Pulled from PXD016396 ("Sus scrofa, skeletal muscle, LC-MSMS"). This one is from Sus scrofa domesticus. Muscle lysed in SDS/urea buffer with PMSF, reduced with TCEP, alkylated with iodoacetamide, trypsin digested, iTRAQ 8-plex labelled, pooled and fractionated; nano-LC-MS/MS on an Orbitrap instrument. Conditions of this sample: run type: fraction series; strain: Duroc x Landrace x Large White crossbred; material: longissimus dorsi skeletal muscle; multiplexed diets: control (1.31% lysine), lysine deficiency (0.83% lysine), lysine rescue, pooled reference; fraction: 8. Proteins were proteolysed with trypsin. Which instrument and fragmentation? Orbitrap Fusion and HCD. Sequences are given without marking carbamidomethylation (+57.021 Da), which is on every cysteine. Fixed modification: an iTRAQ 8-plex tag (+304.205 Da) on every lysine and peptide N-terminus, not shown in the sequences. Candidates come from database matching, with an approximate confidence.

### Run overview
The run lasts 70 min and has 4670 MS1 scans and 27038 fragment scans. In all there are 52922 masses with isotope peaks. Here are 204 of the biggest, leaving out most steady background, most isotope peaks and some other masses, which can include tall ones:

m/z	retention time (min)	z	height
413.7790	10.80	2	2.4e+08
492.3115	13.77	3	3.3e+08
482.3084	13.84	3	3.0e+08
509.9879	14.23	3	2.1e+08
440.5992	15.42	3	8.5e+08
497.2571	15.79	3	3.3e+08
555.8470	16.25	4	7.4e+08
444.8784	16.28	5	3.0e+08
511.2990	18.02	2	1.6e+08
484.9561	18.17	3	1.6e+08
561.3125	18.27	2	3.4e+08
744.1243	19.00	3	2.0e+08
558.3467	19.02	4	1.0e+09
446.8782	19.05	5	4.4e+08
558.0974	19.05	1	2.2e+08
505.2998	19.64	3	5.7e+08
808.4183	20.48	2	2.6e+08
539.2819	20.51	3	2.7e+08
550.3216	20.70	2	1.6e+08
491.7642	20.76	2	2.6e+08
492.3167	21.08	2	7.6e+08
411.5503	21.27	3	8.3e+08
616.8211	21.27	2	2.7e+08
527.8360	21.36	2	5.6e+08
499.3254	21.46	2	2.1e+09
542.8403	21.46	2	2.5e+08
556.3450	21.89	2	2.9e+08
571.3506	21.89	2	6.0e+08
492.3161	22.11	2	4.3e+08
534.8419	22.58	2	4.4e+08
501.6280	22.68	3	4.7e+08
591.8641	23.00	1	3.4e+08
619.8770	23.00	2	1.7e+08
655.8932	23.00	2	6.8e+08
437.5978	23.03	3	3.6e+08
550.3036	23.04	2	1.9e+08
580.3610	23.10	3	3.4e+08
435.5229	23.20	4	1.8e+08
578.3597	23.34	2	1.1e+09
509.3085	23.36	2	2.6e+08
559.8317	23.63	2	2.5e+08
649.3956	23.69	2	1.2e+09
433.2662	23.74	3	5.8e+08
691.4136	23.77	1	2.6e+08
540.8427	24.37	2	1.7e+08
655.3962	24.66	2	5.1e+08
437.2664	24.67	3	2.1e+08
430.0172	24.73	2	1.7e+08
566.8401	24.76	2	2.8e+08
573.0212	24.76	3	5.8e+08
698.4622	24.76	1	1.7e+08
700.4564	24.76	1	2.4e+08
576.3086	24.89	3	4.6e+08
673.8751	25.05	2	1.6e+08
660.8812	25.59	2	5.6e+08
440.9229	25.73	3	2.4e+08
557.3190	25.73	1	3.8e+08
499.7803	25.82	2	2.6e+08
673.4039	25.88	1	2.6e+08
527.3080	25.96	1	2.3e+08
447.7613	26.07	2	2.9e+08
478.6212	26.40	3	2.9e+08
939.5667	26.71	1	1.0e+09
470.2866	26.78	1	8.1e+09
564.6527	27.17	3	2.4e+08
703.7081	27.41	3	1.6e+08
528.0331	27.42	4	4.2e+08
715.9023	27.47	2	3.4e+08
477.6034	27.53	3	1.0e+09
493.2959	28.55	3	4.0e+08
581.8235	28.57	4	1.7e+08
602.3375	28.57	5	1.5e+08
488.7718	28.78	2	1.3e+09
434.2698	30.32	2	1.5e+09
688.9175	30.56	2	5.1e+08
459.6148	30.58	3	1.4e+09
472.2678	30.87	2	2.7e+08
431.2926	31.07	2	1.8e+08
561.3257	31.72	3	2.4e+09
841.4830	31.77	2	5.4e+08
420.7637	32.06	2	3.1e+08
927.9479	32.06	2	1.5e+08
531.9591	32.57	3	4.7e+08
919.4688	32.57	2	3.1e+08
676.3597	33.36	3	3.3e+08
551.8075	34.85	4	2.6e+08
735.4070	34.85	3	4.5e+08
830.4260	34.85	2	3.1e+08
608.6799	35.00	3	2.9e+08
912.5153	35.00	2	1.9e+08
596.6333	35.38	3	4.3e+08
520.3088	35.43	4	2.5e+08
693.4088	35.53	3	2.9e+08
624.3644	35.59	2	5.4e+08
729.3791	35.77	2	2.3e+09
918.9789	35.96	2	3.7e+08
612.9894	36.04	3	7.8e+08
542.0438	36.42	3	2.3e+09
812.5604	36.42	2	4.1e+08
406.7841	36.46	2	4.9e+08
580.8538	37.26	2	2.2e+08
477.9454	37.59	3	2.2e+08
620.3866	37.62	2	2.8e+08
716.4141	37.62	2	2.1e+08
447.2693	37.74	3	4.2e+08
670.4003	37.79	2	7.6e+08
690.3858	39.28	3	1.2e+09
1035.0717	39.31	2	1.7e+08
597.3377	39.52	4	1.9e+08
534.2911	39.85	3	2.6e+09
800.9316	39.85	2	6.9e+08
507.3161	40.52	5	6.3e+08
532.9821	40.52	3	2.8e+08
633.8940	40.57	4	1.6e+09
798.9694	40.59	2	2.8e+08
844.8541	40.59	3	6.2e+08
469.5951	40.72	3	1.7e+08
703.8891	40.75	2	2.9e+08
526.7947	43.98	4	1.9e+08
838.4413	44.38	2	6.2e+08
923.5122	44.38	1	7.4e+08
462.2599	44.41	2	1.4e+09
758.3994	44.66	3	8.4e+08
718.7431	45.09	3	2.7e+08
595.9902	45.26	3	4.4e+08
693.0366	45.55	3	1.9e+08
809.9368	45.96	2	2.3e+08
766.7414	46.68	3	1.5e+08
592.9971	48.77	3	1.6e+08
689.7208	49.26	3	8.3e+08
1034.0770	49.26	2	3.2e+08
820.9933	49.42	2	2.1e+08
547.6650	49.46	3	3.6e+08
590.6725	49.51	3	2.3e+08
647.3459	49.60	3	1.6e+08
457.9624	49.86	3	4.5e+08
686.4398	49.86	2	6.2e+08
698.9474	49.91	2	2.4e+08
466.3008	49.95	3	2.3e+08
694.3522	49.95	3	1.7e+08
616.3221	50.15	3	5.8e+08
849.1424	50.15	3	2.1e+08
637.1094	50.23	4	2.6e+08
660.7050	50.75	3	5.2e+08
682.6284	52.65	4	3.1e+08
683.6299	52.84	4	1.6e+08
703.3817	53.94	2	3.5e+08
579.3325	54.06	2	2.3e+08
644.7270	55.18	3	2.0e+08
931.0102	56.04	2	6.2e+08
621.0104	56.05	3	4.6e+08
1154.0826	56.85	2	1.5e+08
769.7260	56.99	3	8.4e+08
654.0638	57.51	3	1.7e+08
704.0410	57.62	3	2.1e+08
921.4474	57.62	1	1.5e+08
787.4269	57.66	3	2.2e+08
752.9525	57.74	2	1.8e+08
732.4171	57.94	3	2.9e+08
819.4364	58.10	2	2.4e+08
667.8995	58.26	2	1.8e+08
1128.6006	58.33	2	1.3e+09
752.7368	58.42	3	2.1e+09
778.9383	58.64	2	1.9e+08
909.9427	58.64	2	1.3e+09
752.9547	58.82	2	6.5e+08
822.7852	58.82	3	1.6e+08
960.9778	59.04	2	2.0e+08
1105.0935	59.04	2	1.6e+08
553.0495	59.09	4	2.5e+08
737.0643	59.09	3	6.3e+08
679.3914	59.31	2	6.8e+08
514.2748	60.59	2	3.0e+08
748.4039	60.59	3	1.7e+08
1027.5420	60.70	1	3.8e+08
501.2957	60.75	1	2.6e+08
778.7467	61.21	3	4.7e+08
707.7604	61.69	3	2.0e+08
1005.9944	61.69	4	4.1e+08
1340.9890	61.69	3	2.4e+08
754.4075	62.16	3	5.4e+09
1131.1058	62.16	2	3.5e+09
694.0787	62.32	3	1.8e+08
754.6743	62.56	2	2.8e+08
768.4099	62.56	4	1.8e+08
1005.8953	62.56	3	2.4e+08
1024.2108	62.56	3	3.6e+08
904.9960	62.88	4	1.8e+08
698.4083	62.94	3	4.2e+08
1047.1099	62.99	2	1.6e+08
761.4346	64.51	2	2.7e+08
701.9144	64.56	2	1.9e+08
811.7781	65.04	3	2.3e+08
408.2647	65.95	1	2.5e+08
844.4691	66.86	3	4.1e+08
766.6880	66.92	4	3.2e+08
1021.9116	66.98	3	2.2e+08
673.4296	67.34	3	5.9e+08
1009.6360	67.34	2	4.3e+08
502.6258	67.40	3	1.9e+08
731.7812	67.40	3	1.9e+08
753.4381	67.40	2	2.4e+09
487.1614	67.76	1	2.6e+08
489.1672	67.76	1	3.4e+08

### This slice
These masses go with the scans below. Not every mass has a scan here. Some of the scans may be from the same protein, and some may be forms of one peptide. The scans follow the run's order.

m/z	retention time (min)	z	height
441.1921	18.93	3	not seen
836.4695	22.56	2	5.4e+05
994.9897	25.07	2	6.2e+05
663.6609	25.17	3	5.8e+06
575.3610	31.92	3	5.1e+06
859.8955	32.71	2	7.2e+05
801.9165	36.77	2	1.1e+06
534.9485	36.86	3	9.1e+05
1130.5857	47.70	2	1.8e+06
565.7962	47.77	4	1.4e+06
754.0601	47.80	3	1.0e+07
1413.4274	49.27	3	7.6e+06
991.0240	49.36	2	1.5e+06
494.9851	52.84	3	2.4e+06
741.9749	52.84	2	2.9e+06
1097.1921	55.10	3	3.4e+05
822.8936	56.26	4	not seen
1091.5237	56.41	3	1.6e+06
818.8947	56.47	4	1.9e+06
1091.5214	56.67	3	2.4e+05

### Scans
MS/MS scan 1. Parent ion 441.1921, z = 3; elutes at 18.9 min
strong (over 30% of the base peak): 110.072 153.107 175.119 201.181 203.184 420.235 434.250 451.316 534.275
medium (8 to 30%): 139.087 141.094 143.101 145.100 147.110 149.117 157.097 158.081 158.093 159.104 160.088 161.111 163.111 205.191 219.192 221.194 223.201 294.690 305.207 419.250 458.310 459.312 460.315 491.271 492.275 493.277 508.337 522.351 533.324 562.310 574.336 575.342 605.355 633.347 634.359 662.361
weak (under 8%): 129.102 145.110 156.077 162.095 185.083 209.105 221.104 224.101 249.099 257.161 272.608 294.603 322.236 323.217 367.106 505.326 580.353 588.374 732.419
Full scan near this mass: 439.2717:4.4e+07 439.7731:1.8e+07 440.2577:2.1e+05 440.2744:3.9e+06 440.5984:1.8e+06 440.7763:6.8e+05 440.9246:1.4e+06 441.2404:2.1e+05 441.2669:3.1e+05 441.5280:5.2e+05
Annotation: none
Putative peptide: none found

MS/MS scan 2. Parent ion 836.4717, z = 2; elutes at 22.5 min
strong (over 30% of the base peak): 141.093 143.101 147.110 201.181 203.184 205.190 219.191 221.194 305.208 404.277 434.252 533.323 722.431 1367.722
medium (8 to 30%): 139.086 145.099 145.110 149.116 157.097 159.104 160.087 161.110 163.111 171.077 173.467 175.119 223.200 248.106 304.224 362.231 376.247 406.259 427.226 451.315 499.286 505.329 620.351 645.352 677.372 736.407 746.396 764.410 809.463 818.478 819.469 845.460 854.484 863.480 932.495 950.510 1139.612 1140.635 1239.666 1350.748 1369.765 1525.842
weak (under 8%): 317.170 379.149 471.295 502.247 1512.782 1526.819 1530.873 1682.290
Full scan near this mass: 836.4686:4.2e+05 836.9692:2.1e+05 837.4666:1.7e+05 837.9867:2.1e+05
Annotation: 451.315 y1+ +K, 722.431 y4+ +P(ox)GT, 809.463 y5+ +S, 1139.612 y9+, 434.252 b1+ +E, 533.323 b2+ +V, 620.351 b3+ +S, 677.372 b4+ +G, 764.410 b5+ +S, 863.480 b6+ +V, 950.510 b7+ +S, 746.396 b5-H2O+, 845.460 b6-H2O+, 932.495 b7-H2O+, 406.259 a1+, 505.329 a2+, 736.407 a5+, 305.208 tag ion
Putative peptide: EVSGSVSP(ox)GTK
Certainty: more likely than not

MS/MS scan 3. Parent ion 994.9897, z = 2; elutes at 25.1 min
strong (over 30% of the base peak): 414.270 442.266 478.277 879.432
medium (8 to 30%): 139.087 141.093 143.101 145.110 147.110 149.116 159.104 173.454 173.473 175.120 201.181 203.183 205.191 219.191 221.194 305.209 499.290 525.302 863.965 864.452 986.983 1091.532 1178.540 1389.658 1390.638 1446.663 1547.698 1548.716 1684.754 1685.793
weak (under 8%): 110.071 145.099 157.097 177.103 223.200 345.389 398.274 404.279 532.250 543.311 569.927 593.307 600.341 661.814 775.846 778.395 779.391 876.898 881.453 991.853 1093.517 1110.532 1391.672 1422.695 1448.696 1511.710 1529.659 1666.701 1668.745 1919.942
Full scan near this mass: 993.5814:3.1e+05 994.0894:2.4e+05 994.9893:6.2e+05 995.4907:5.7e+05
Annotation: 175.120 y1+ +R, 478.277 y4+ +GFV, 593.307 y5+ +D, 778.395 y7+ +AN, 879.432 y8+ +T, 1091.532 y10+ +PD, 1178.540 y11+ +S, 1389.658 y13+ +PN, 1446.663 y14+ +G, 1547.698 y15+ +T, 442.266 b1+ +H, 543.311 b2+ +T, 600.341 b3+ +G, 1110.532 b8+, 1511.710 b12+, 525.302 b2-H2O+, 881.453 b6-NH3+, 1093.517 b8-NH3+, 775.846 b13-H2O++, 414.270 a1+, 110.071 immonium H, 779.391 y7+ iso1
Putative peptide: HTGPNSPDTANDGFVR
Certainty: almost certain

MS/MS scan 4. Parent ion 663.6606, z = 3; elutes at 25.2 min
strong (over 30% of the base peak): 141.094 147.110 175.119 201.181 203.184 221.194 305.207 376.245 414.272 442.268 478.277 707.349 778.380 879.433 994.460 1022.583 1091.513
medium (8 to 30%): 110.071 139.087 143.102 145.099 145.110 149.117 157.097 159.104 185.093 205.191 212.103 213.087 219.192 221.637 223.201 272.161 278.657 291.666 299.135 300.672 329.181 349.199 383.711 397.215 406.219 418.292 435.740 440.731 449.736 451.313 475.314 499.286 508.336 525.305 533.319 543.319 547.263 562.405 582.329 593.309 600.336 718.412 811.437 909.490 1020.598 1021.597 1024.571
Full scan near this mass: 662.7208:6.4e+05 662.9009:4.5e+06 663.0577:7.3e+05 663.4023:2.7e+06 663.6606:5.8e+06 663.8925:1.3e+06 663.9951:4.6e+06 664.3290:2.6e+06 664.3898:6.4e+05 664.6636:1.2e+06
Same neutral mass as scan 3, at another charge and at about the same time. Recurring here: scan 3's b2+, b3+, y1+, y4+, y5+, y7+, y8+ and y10+.
Annotation: 175.119 y1+ +R, 478.277 y4+ +GFV, 593.309 y5+ +D, 707.349 y6+ +N, 778.380 y7+ +A, 879.433 y8+ +T, 994.460 y9+ +D, 1091.513 y10+ +P, 442.268 b1+ +H, 221.637 b1++, 543.319 b2+ +T, 272.161 b2++, 600.336 b3+ +G, 300.672 b3++, 349.199 b4++ +P, 811.437 b5+ +N, 406.219 b5++, 449.736 b6++ +S, 525.305 b2-H2O+, 582.329 b3-H2O+, 291.666 b3-H2O++, 397.215 b5-H2O++, 440.731 b6-H2O++, 547.263 b8-NH3++, 414.272 a1+, 157.097 internal-SP-CO, 185.093 internal-SP, 212.103 internal-PN, 213.087 internal-PD, 299.135 internal-PNS, 110.071 immonium H
Putative peptide: HTGPNSPDTANDGFVR
Certainty: almost certain

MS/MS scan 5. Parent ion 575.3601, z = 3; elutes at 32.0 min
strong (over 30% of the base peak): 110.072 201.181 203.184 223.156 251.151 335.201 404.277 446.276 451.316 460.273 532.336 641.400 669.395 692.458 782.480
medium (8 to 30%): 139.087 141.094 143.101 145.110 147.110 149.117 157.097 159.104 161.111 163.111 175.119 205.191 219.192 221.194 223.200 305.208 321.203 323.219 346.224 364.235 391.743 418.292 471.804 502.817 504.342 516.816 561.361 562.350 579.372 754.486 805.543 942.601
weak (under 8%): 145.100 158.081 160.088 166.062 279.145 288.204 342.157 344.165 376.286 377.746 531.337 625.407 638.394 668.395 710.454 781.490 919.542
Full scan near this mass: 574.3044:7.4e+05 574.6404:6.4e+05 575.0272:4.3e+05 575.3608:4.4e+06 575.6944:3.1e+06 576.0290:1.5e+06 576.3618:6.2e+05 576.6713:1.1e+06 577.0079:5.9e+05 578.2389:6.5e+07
Annotation: 451.316 y1+ +K, 579.372 y2+ +Q, 692.458 y3+ +L, 805.543 y4+ +L, 942.601 y5+ +H, 471.804 y5++, 404.277 b1+ +V, 532.336 b2+ +Q, 669.395 b3+ +H, 335.201 b3++, 782.480 b4+ +I, 391.743 b4++, 919.542 b5+ +H, 460.273 b5++, 516.816 b6++ +L, 561.361 y2-H2O+, 562.350 y2-NH3+, 376.286 a1+, 504.342 a2+, 641.400 a3+, 754.486 a4+, 223.156 internal-HI-CO, 251.151 internal-HI, 364.235 internal-IHL, 110.072 immonium H
Putative peptide: VQHIHLLQK
Certainty: almost certain

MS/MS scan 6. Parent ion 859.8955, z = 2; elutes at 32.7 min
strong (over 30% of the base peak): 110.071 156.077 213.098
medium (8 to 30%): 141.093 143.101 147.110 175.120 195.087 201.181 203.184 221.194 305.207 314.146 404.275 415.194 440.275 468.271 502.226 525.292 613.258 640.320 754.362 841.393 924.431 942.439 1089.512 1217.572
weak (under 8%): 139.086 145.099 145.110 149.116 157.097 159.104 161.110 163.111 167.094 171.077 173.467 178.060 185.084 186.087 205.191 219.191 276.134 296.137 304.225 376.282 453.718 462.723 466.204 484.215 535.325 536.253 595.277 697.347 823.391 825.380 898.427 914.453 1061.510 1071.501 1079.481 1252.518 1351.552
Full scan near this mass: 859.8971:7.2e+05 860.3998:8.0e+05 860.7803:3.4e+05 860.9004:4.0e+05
Annotation: 156.077 y1+ +H, 213.098 y2+ +G, 314.146 y3+ +T, 415.194 y4+ +T, 502.226 y5+ +S, 1079.481 y11+, 468.271 b1+ +Y, 525.292 b2+ +G, 640.320 b3+ +D, 697.347 b4+ +G, 754.362 b5+ +G, 841.393 b6+ +S, 942.439 b7+ +T, 1089.512 b8+ +F, 1217.572 b9+ +Q, 195.087 y2-H2O+, 296.137 y3-H2O+, 484.215 y5-H2O+, 613.258 y6-NH3+, 823.391 b6-H2O+, 924.431 b7-H2O+, 1071.501 b8-H2O+, 440.275 a1+, 914.453 a7+, 276.134 internal-FQ, 110.071 immonium H
Putative peptide: YGDGGSTFQSTTGH
Certainty: almost certain

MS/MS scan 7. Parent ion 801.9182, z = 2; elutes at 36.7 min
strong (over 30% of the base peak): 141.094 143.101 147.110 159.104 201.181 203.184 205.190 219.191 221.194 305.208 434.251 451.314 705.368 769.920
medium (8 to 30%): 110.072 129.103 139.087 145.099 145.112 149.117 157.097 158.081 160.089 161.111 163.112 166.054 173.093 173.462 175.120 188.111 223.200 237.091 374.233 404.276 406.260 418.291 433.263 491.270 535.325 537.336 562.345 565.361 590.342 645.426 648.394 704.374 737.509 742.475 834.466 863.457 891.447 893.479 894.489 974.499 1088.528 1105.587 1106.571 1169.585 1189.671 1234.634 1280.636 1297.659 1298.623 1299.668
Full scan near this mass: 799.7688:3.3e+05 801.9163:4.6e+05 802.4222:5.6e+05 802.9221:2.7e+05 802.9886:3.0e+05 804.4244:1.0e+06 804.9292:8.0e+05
Annotation: 451.314 y1+ +K, 565.361 y2+ +N, 1169.585 y7+, 434.251 b1+ +E, 491.270 b2+ +G, 590.342 b3+ +V, 705.368 b4+ +D, 891.447 b5+ +W, 648.394 y3-CH4SO+, 1105.587 y7-CH4SO+, 1088.528 b7-CH4SO+, 406.260 a1+, 562.345 a3+, 863.457 a5+, 769.920 precursor-CH4SO++, 305.208 tag ion
Putative peptide: EGVDWM(ox)NK
Certainty: almost certain

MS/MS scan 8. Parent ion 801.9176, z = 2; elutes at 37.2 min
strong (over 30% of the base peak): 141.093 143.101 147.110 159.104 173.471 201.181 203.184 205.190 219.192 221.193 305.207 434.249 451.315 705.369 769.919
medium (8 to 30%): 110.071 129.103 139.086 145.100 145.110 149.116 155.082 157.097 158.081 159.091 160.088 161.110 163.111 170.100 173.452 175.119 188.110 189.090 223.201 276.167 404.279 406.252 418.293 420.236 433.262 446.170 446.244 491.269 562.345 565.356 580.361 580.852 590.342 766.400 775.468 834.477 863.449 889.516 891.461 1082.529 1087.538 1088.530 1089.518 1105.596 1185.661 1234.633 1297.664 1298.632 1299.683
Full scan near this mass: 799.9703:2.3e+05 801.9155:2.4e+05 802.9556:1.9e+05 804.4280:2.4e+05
Same precursor as scan 7 and at about the same time. Recurring here: that scan's b1+, b2+, b3+, b4+, b5+, y1+ and y2+.
Annotation: 451.315 y1+ +K, 565.356 y2+ +N, 434.249 b1+ +E, 491.269 b2+ +G, 590.342 b3+ +V, 705.369 b4+ +D, 891.461 b5+ +W, 834.477 y4-CH4SO+, 1088.530 b7-CH4SO+, 406.252 a1+, 562.345 a3+, 863.449 a5+, 769.919 precursor-CH4SO++, 159.091 immonium W
Putative peptide: EGVDWM(ox)NK
Certainty: almost certain

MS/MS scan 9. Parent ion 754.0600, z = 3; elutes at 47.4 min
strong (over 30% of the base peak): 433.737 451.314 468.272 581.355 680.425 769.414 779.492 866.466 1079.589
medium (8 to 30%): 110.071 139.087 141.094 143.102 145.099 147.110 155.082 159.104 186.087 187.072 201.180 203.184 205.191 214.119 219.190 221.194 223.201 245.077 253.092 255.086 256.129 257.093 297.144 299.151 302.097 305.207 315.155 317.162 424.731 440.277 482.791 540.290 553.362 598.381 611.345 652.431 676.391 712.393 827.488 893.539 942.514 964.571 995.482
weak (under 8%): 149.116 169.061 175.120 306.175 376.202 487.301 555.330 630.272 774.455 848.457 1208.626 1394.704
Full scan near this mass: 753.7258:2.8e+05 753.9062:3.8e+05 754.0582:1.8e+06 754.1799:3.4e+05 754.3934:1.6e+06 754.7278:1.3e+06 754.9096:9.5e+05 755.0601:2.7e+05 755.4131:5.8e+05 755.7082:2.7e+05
Annotation: 451.314 y1+ +K, 611.345 y2+ +C, 306.175 y2++, 712.393 y3+ +T, 769.414 y4+ +G, 866.466 y5+ +P, 433.737 y5++, 468.272 b1+ +Y, 581.355 b2+ +L, 680.425 b3+ +V, 779.492 b4+ +V, 893.539 b5+ +N, 964.571 b6+ +A, 1079.589 b7+ +D, 1394.704 b10+ +EGE, 376.202 y4-H2O++, 848.457 y5-H2O+, 424.731 y5-H2O++, 440.277 a1+, 553.362 a2+, 652.431 a3+, 155.082 internal-PG, 186.087 internal-NA, 187.072 internal-AD, 214.119 internal-VN, 245.077 internal-DE, 256.129 internal-PGT, 302.097 internal-DEG
Putative peptide: YLVVNADEGEPGTCK
Certainty: almost certain

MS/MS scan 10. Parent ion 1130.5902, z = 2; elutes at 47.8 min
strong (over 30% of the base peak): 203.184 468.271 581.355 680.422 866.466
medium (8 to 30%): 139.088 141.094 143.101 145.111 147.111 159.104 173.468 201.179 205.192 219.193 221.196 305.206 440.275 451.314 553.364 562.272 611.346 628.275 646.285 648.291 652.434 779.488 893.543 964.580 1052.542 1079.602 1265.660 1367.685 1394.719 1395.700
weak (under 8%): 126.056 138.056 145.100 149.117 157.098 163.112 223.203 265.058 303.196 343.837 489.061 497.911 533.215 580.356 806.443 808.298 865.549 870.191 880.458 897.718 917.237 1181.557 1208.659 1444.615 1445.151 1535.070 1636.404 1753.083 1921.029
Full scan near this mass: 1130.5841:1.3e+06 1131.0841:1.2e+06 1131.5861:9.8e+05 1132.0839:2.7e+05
The same neutral mass as scan 9, at another charge and at about the same time. The peaks in common include that scan's b4+, b5+, b6+, b7+, b10+, y1+, y2+ and y5+.
Annotation: 451.314 y1+ +K, 611.346 y2+ +C, 866.466 y5+ +PGT, 1052.542 y7+ +GE, 1181.557 y8+ +E, 468.271 b1+ +Y, 581.355 b2+ +L, 680.422 b3+ +V, 779.488 b4+ +V, 893.543 b5+ +N, 964.580 b6+ +A, 1079.602 b7+ +D, 1208.659 b8+ +E, 1265.660 b9+ +G, 1394.719 b10+ +E, 440.275 a1+, 553.364 a2+, 652.434 a3+
Putative peptide: YLVVNADEGEPGTCK
Certainty: almost certain

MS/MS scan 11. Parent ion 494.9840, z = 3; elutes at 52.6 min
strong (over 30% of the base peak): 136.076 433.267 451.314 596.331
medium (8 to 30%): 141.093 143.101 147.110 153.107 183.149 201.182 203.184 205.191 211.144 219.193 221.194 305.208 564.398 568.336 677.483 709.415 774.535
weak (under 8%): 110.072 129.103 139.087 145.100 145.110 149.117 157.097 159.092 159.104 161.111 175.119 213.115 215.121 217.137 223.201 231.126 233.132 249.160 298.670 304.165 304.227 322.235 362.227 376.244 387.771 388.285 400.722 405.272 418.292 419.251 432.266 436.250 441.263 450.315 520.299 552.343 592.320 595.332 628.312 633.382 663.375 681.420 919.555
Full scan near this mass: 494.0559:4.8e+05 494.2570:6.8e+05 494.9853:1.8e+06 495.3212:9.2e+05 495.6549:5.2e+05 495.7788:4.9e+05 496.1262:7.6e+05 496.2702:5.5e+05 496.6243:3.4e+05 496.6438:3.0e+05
Annotation: 451.314 y1+ +K, 564.398 y2+ +I, 677.483 y3+ +L, 774.535 y4+ +P, 387.771 y4++, 433.267 b1+ +Q, 596.331 b2+ +Y, 709.415 b3+ +L, 919.555 b5+ +PL, 405.272 a1+, 568.336 a2+, 681.420 a3+, 183.149 internal-LP-CO, 211.144 internal-LP, 136.076 immonium Y
Putative peptide: QYLPLIK
Certainty: almost certain

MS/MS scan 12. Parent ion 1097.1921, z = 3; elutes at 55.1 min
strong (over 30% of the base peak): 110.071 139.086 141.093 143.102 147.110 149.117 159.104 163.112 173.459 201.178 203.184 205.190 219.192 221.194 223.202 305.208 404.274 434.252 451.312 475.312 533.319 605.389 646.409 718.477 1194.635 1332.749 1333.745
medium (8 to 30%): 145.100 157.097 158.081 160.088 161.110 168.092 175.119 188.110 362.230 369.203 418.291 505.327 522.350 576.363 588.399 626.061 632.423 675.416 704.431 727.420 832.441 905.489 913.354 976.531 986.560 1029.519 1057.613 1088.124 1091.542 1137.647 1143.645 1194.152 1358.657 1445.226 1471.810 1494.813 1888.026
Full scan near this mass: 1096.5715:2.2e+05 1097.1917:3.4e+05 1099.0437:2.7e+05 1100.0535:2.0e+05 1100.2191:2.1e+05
Annotation: 451.312 y1+ +K, 605.389 y3+ +PG, 718.477 y4+ +L, 434.252 b1+ +E, 533.319 b2+ +V, 646.409 b3+ +I, 976.531 b6+ +NSE, 1091.542 b7+ +D, 505.327 a2+, 110.071 immonium H, 305.208 tag ion
Putative peptide: EVINSEDGSDCGGTDVEFAHM(ox)LPGK via the M+1 peak
Certainty: highly likely

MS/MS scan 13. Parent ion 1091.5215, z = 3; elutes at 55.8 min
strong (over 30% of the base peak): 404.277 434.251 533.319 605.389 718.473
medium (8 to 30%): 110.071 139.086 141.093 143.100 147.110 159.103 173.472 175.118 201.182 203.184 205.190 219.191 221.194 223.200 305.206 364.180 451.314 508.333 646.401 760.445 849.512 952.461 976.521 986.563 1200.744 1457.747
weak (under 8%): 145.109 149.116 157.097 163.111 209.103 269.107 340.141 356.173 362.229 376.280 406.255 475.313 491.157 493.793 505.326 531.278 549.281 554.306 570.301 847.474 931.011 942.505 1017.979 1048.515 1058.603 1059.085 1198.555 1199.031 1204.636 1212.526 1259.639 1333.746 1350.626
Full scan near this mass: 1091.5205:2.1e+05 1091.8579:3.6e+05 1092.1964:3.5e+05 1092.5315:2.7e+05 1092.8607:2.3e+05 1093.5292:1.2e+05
Annotation: 451.314 y1+ +K, 508.333 y2+ +G, 605.389 y3+ +P, 718.473 y4+ +L, 849.512 y5+ +M, 986.563 y6+ +H, 493.793 y6++, 434.251 b1+ +E, 533.319 b2+ +V, 646.401 b3+ +I, 760.445 b4+ +N, 847.474 b5+ +S, 976.521 b6+ +E, 1350.626 b10+, 1212.526 b20++, 406.255 a1+, 505.326 a2+, 209.103 internal-AH, 269.107 internal-HM, 340.141 internal-AHM, 110.071 immonium H
Putative peptide: EVINSEDGSDCGGTDVEFAHMLPGK
Certainty: almost certain

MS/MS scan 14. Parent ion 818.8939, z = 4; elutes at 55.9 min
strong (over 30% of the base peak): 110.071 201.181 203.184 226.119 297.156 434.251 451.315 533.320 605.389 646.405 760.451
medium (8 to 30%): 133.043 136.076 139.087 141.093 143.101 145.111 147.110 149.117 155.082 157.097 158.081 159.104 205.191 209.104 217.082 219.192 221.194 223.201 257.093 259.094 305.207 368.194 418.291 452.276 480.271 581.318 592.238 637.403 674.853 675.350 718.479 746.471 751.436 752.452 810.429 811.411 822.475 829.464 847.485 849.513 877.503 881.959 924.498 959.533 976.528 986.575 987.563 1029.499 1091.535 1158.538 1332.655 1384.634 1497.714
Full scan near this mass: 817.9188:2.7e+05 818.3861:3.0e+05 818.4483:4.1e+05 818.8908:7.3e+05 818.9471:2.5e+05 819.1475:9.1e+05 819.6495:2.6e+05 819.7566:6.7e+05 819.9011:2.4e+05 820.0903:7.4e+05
Same neutral mass as scan 13, at another charge and at about the same time. The peaks in common include scan 13's b4+, b5+, b6+, y1+, y3+, y4+, y5+ and y6+.
Annotation: 451.315 y1+ +K, 605.389 y3+ +PG, 718.479 y4+ +L, 849.513 y5+ +M, 986.575 y6+ +H, 881.959 y14++, 434.251 b1+ +E, 533.320 b2+ +V, 646.405 b3+ +I, 760.451 b4+ +N, 847.485 b5+ +S, 976.528 b6+ +E, 1091.535 b7+ +D, 829.464 b5-H2O+, 155.082 internal-PG, 209.104 internal-AH, 217.082 internal-SE, 110.071 immonium H, 133.043 immonium C(cam)
Putative peptide: EVINSEDGSDCGGTDVEFAHMLPGK
Certainty: almost certain
Probable co-eluting peptide: FETEISEEDIHANWK [z=3] - 581.318 b2+, 751.436 y3+, 811.411 b4+, 822.475 y4+, 924.498 b5+, 959.533 y5+, 1384.634 b9+, 1497.714 b10+

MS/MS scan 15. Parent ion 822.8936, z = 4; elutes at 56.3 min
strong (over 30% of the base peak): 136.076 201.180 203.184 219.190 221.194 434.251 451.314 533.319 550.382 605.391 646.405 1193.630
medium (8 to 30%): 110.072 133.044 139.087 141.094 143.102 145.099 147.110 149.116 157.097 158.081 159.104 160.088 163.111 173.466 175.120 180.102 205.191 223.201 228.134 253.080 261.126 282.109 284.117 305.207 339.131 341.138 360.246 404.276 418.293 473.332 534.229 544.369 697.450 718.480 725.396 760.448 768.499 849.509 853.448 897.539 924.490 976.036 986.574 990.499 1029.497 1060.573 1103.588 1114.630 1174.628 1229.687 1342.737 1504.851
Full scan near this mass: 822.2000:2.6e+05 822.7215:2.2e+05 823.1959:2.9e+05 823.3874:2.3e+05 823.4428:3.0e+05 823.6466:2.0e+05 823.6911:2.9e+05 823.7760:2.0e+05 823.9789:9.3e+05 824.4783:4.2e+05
Against scan 14, this peptide measures about 16.00 Da heavier. Shared peaks include scan 14's b1+, b2+, b3+, b4+, y1+, y3+ and y4+.
Annotation: 451.314 y1+ +K, 605.391 y3+ +PG, 718.480 y4+ +L, 434.251 b1+ +E, 533.319 b2+ +V, 646.405 b3+ +I, 760.448 b4+ +N, 110.072 immonium H, 133.044 immonium C(cam)
Putative peptide: EVINSEDGSDCGGTDVEFAHM(ox)LPGK
Certainty: highly likely

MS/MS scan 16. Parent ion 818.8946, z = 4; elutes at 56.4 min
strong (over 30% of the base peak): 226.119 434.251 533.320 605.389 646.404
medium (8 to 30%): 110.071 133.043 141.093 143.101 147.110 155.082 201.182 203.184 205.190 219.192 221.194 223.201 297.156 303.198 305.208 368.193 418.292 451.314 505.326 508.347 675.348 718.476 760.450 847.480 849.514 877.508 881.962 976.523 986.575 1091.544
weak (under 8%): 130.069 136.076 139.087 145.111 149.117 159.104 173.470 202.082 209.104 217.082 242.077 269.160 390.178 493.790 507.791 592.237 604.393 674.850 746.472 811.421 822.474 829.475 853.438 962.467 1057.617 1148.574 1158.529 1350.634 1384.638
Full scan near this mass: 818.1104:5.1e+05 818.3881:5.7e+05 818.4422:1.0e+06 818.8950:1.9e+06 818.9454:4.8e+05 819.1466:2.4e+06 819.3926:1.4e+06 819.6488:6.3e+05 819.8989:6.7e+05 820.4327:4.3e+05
The same precursor as scan 14. Recurring here: that scan's b6+, b7+, y1+, y3+, y4+, y5+, y6+ and y14++.
Annotation: 451.314 y1+ +K, 508.347 y2+ +G, 605.389 y3+ +P, 303.198 y3++, 718.476 y4+ +L, 849.514 y5+ +M, 986.575 y6+ +H, 493.790 y6++, 1057.617 y7+ +A, 853.438 y13++, 881.962 y14++ +G, 434.251 b1+ +E, 533.320 b2+ +V, 646.404 b3+ +I, 760.450 b4+ +N, 847.480 b5+ +S, 976.523 b6+ +E, 1091.544 b7+ +D, 1148.574 b8+ +G, 1350.634 b10+ +SD, 829.475 b5-H2O+, 505.326 a2+, 155.082 internal-PG, 202.082 internal-NS, 209.104 internal-AH, 217.082 internal-SE, 110.071 immonium H, 133.043 immonium C(cam)
Putative peptide: EVINSEDGSDCGGTDVEFAHMLPGK
Certainty: almost certain

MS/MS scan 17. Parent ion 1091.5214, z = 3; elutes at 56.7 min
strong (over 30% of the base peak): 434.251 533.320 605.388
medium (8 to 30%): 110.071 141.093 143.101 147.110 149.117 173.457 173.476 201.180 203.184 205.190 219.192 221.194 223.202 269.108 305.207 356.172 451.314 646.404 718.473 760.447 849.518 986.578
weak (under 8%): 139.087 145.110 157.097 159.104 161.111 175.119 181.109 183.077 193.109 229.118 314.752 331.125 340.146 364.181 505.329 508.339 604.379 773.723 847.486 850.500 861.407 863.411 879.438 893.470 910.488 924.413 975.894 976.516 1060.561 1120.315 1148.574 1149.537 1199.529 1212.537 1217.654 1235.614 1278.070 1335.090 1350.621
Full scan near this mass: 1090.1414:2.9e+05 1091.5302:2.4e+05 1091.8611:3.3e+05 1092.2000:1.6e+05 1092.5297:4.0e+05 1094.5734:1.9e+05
Same precursor as scan 13. Recurring here: that scan's b10+, b20++, y1+, y2+, y3+, y4+, y5+ and y6+.
Annotation: 451.314 y1+ +K, 508.339 y2+ +G, 605.388 y3+ +P, 718.473 y4+ +L, 849.518 y5+ +M, 986.578 y6+ +H, 434.251 b1+ +E, 533.320 b2+ +V, 646.404 b3+ +I, 760.447 b4+ +N, 847.486 b5+ +S, 976.516 b6+ +E, 1148.574 b8+ +DG, 1235.614 b9+ +S, 1350.621 b10+ +D, 1212.537 b20++, 1278.070 b21++ +M, 505.329 a2+, 229.118 internal-VE, 269.108 internal-HM, 331.125 internal-NSE, 356.172 internal-FAH, 110.071 immonium H
Putative peptide: EVINSEDGSDCGGTDVEFAHMLPGK
Certainty: almost certain

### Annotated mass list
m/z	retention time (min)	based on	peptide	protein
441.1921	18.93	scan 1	unknown	-
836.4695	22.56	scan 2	EVSGSVSP(ox)GTK (uncertain)	Fibrinogen alpha chain (A0A8D1JIP8), if the peptide is right
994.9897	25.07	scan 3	HTGPNSPDTANDGFVR	Heterogeneous nuclear ribonucleoprotein H isoform X1 (A0A4X1VVA1)
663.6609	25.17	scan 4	HTGPNSPDTANDGFVR	Heterogeneous nuclear ribonucleoprotein H isoform X1 (A0A4X1VVA1)
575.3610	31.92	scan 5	VQHIHLLQK	Fibrinogen alpha chain (A0A8D1JIP8)
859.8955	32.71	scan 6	YGDGGSTFQSTTGH	Heterogeneous nuclear ribonucleoprotein H isoform X1 (A0A4X1VVA1)
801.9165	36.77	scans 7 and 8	EGVDWM(ox)NK	NDUFV1
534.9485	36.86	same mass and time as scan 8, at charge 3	EGVDWM(ox)NK	NDUFV1
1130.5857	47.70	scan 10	YLVVNADEGEPGTCK	NDUFV1
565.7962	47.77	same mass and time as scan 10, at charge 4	YLVVNADEGEPGTCK	NDUFV1
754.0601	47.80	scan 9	YLVVNADEGEPGTCK	NDUFV1
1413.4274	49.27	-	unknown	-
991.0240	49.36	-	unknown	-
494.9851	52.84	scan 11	QYLPLIK	Fibrinogen alpha chain (A0A8D1JIP8)
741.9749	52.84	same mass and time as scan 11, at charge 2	QYLPLIK	Fibrinogen alpha chain (A0A8D1JIP8)
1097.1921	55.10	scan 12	EVINSEDGSDCGGTDVEFAHM(ox)LPGK via the M+1 peak	Fibrinogen alpha chain (A0A8D1JIP8)
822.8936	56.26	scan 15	EVINSEDGSDCGGTDVEFAHM(ox)LPGK	Fibrinogen alpha chain (A0A8D1JIP8)
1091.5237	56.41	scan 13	EVINSEDGSDCGGTDVEFAHMLPGK	Fibrinogen alpha chain (A0A8D1JIP8)
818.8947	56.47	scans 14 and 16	EVINSEDGSDCGGTDVEFAHMLPGK	Fibrinogen alpha chain (A0A8D1JIP8)
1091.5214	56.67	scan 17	EVINSEDGSDCGGTDVEFAHMLPGK	Fibrinogen alpha chain (A0A8D1JIP8)

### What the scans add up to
- Scans 3, 4 and 6: 2 peptides of Heterogeneous nuclear ribonucleoprotein H isoform X1 (A0A4X1VVA1). These scans cover residues 99-114 and 276-289 of its 472 residues.
- Scans 5, 11, 12, 13, 14, 15, 16 and 17: 3 peptides of Fibrinogen alpha chain (A0A8D1JIP8). These scans cover residues 150-158, 220-226 and 546-570 of its 923 residues. Scan 2 may belong here too.
- Scans 7, 8, 9 and 10: 2 peptides of NADH dehydrogenase [ubiquinone] flavoprotein 1, mitochondrial (NDUFV1, A0A8D1GLK1). These scans cover residues 112-126 and 387-394 of its 464 residues.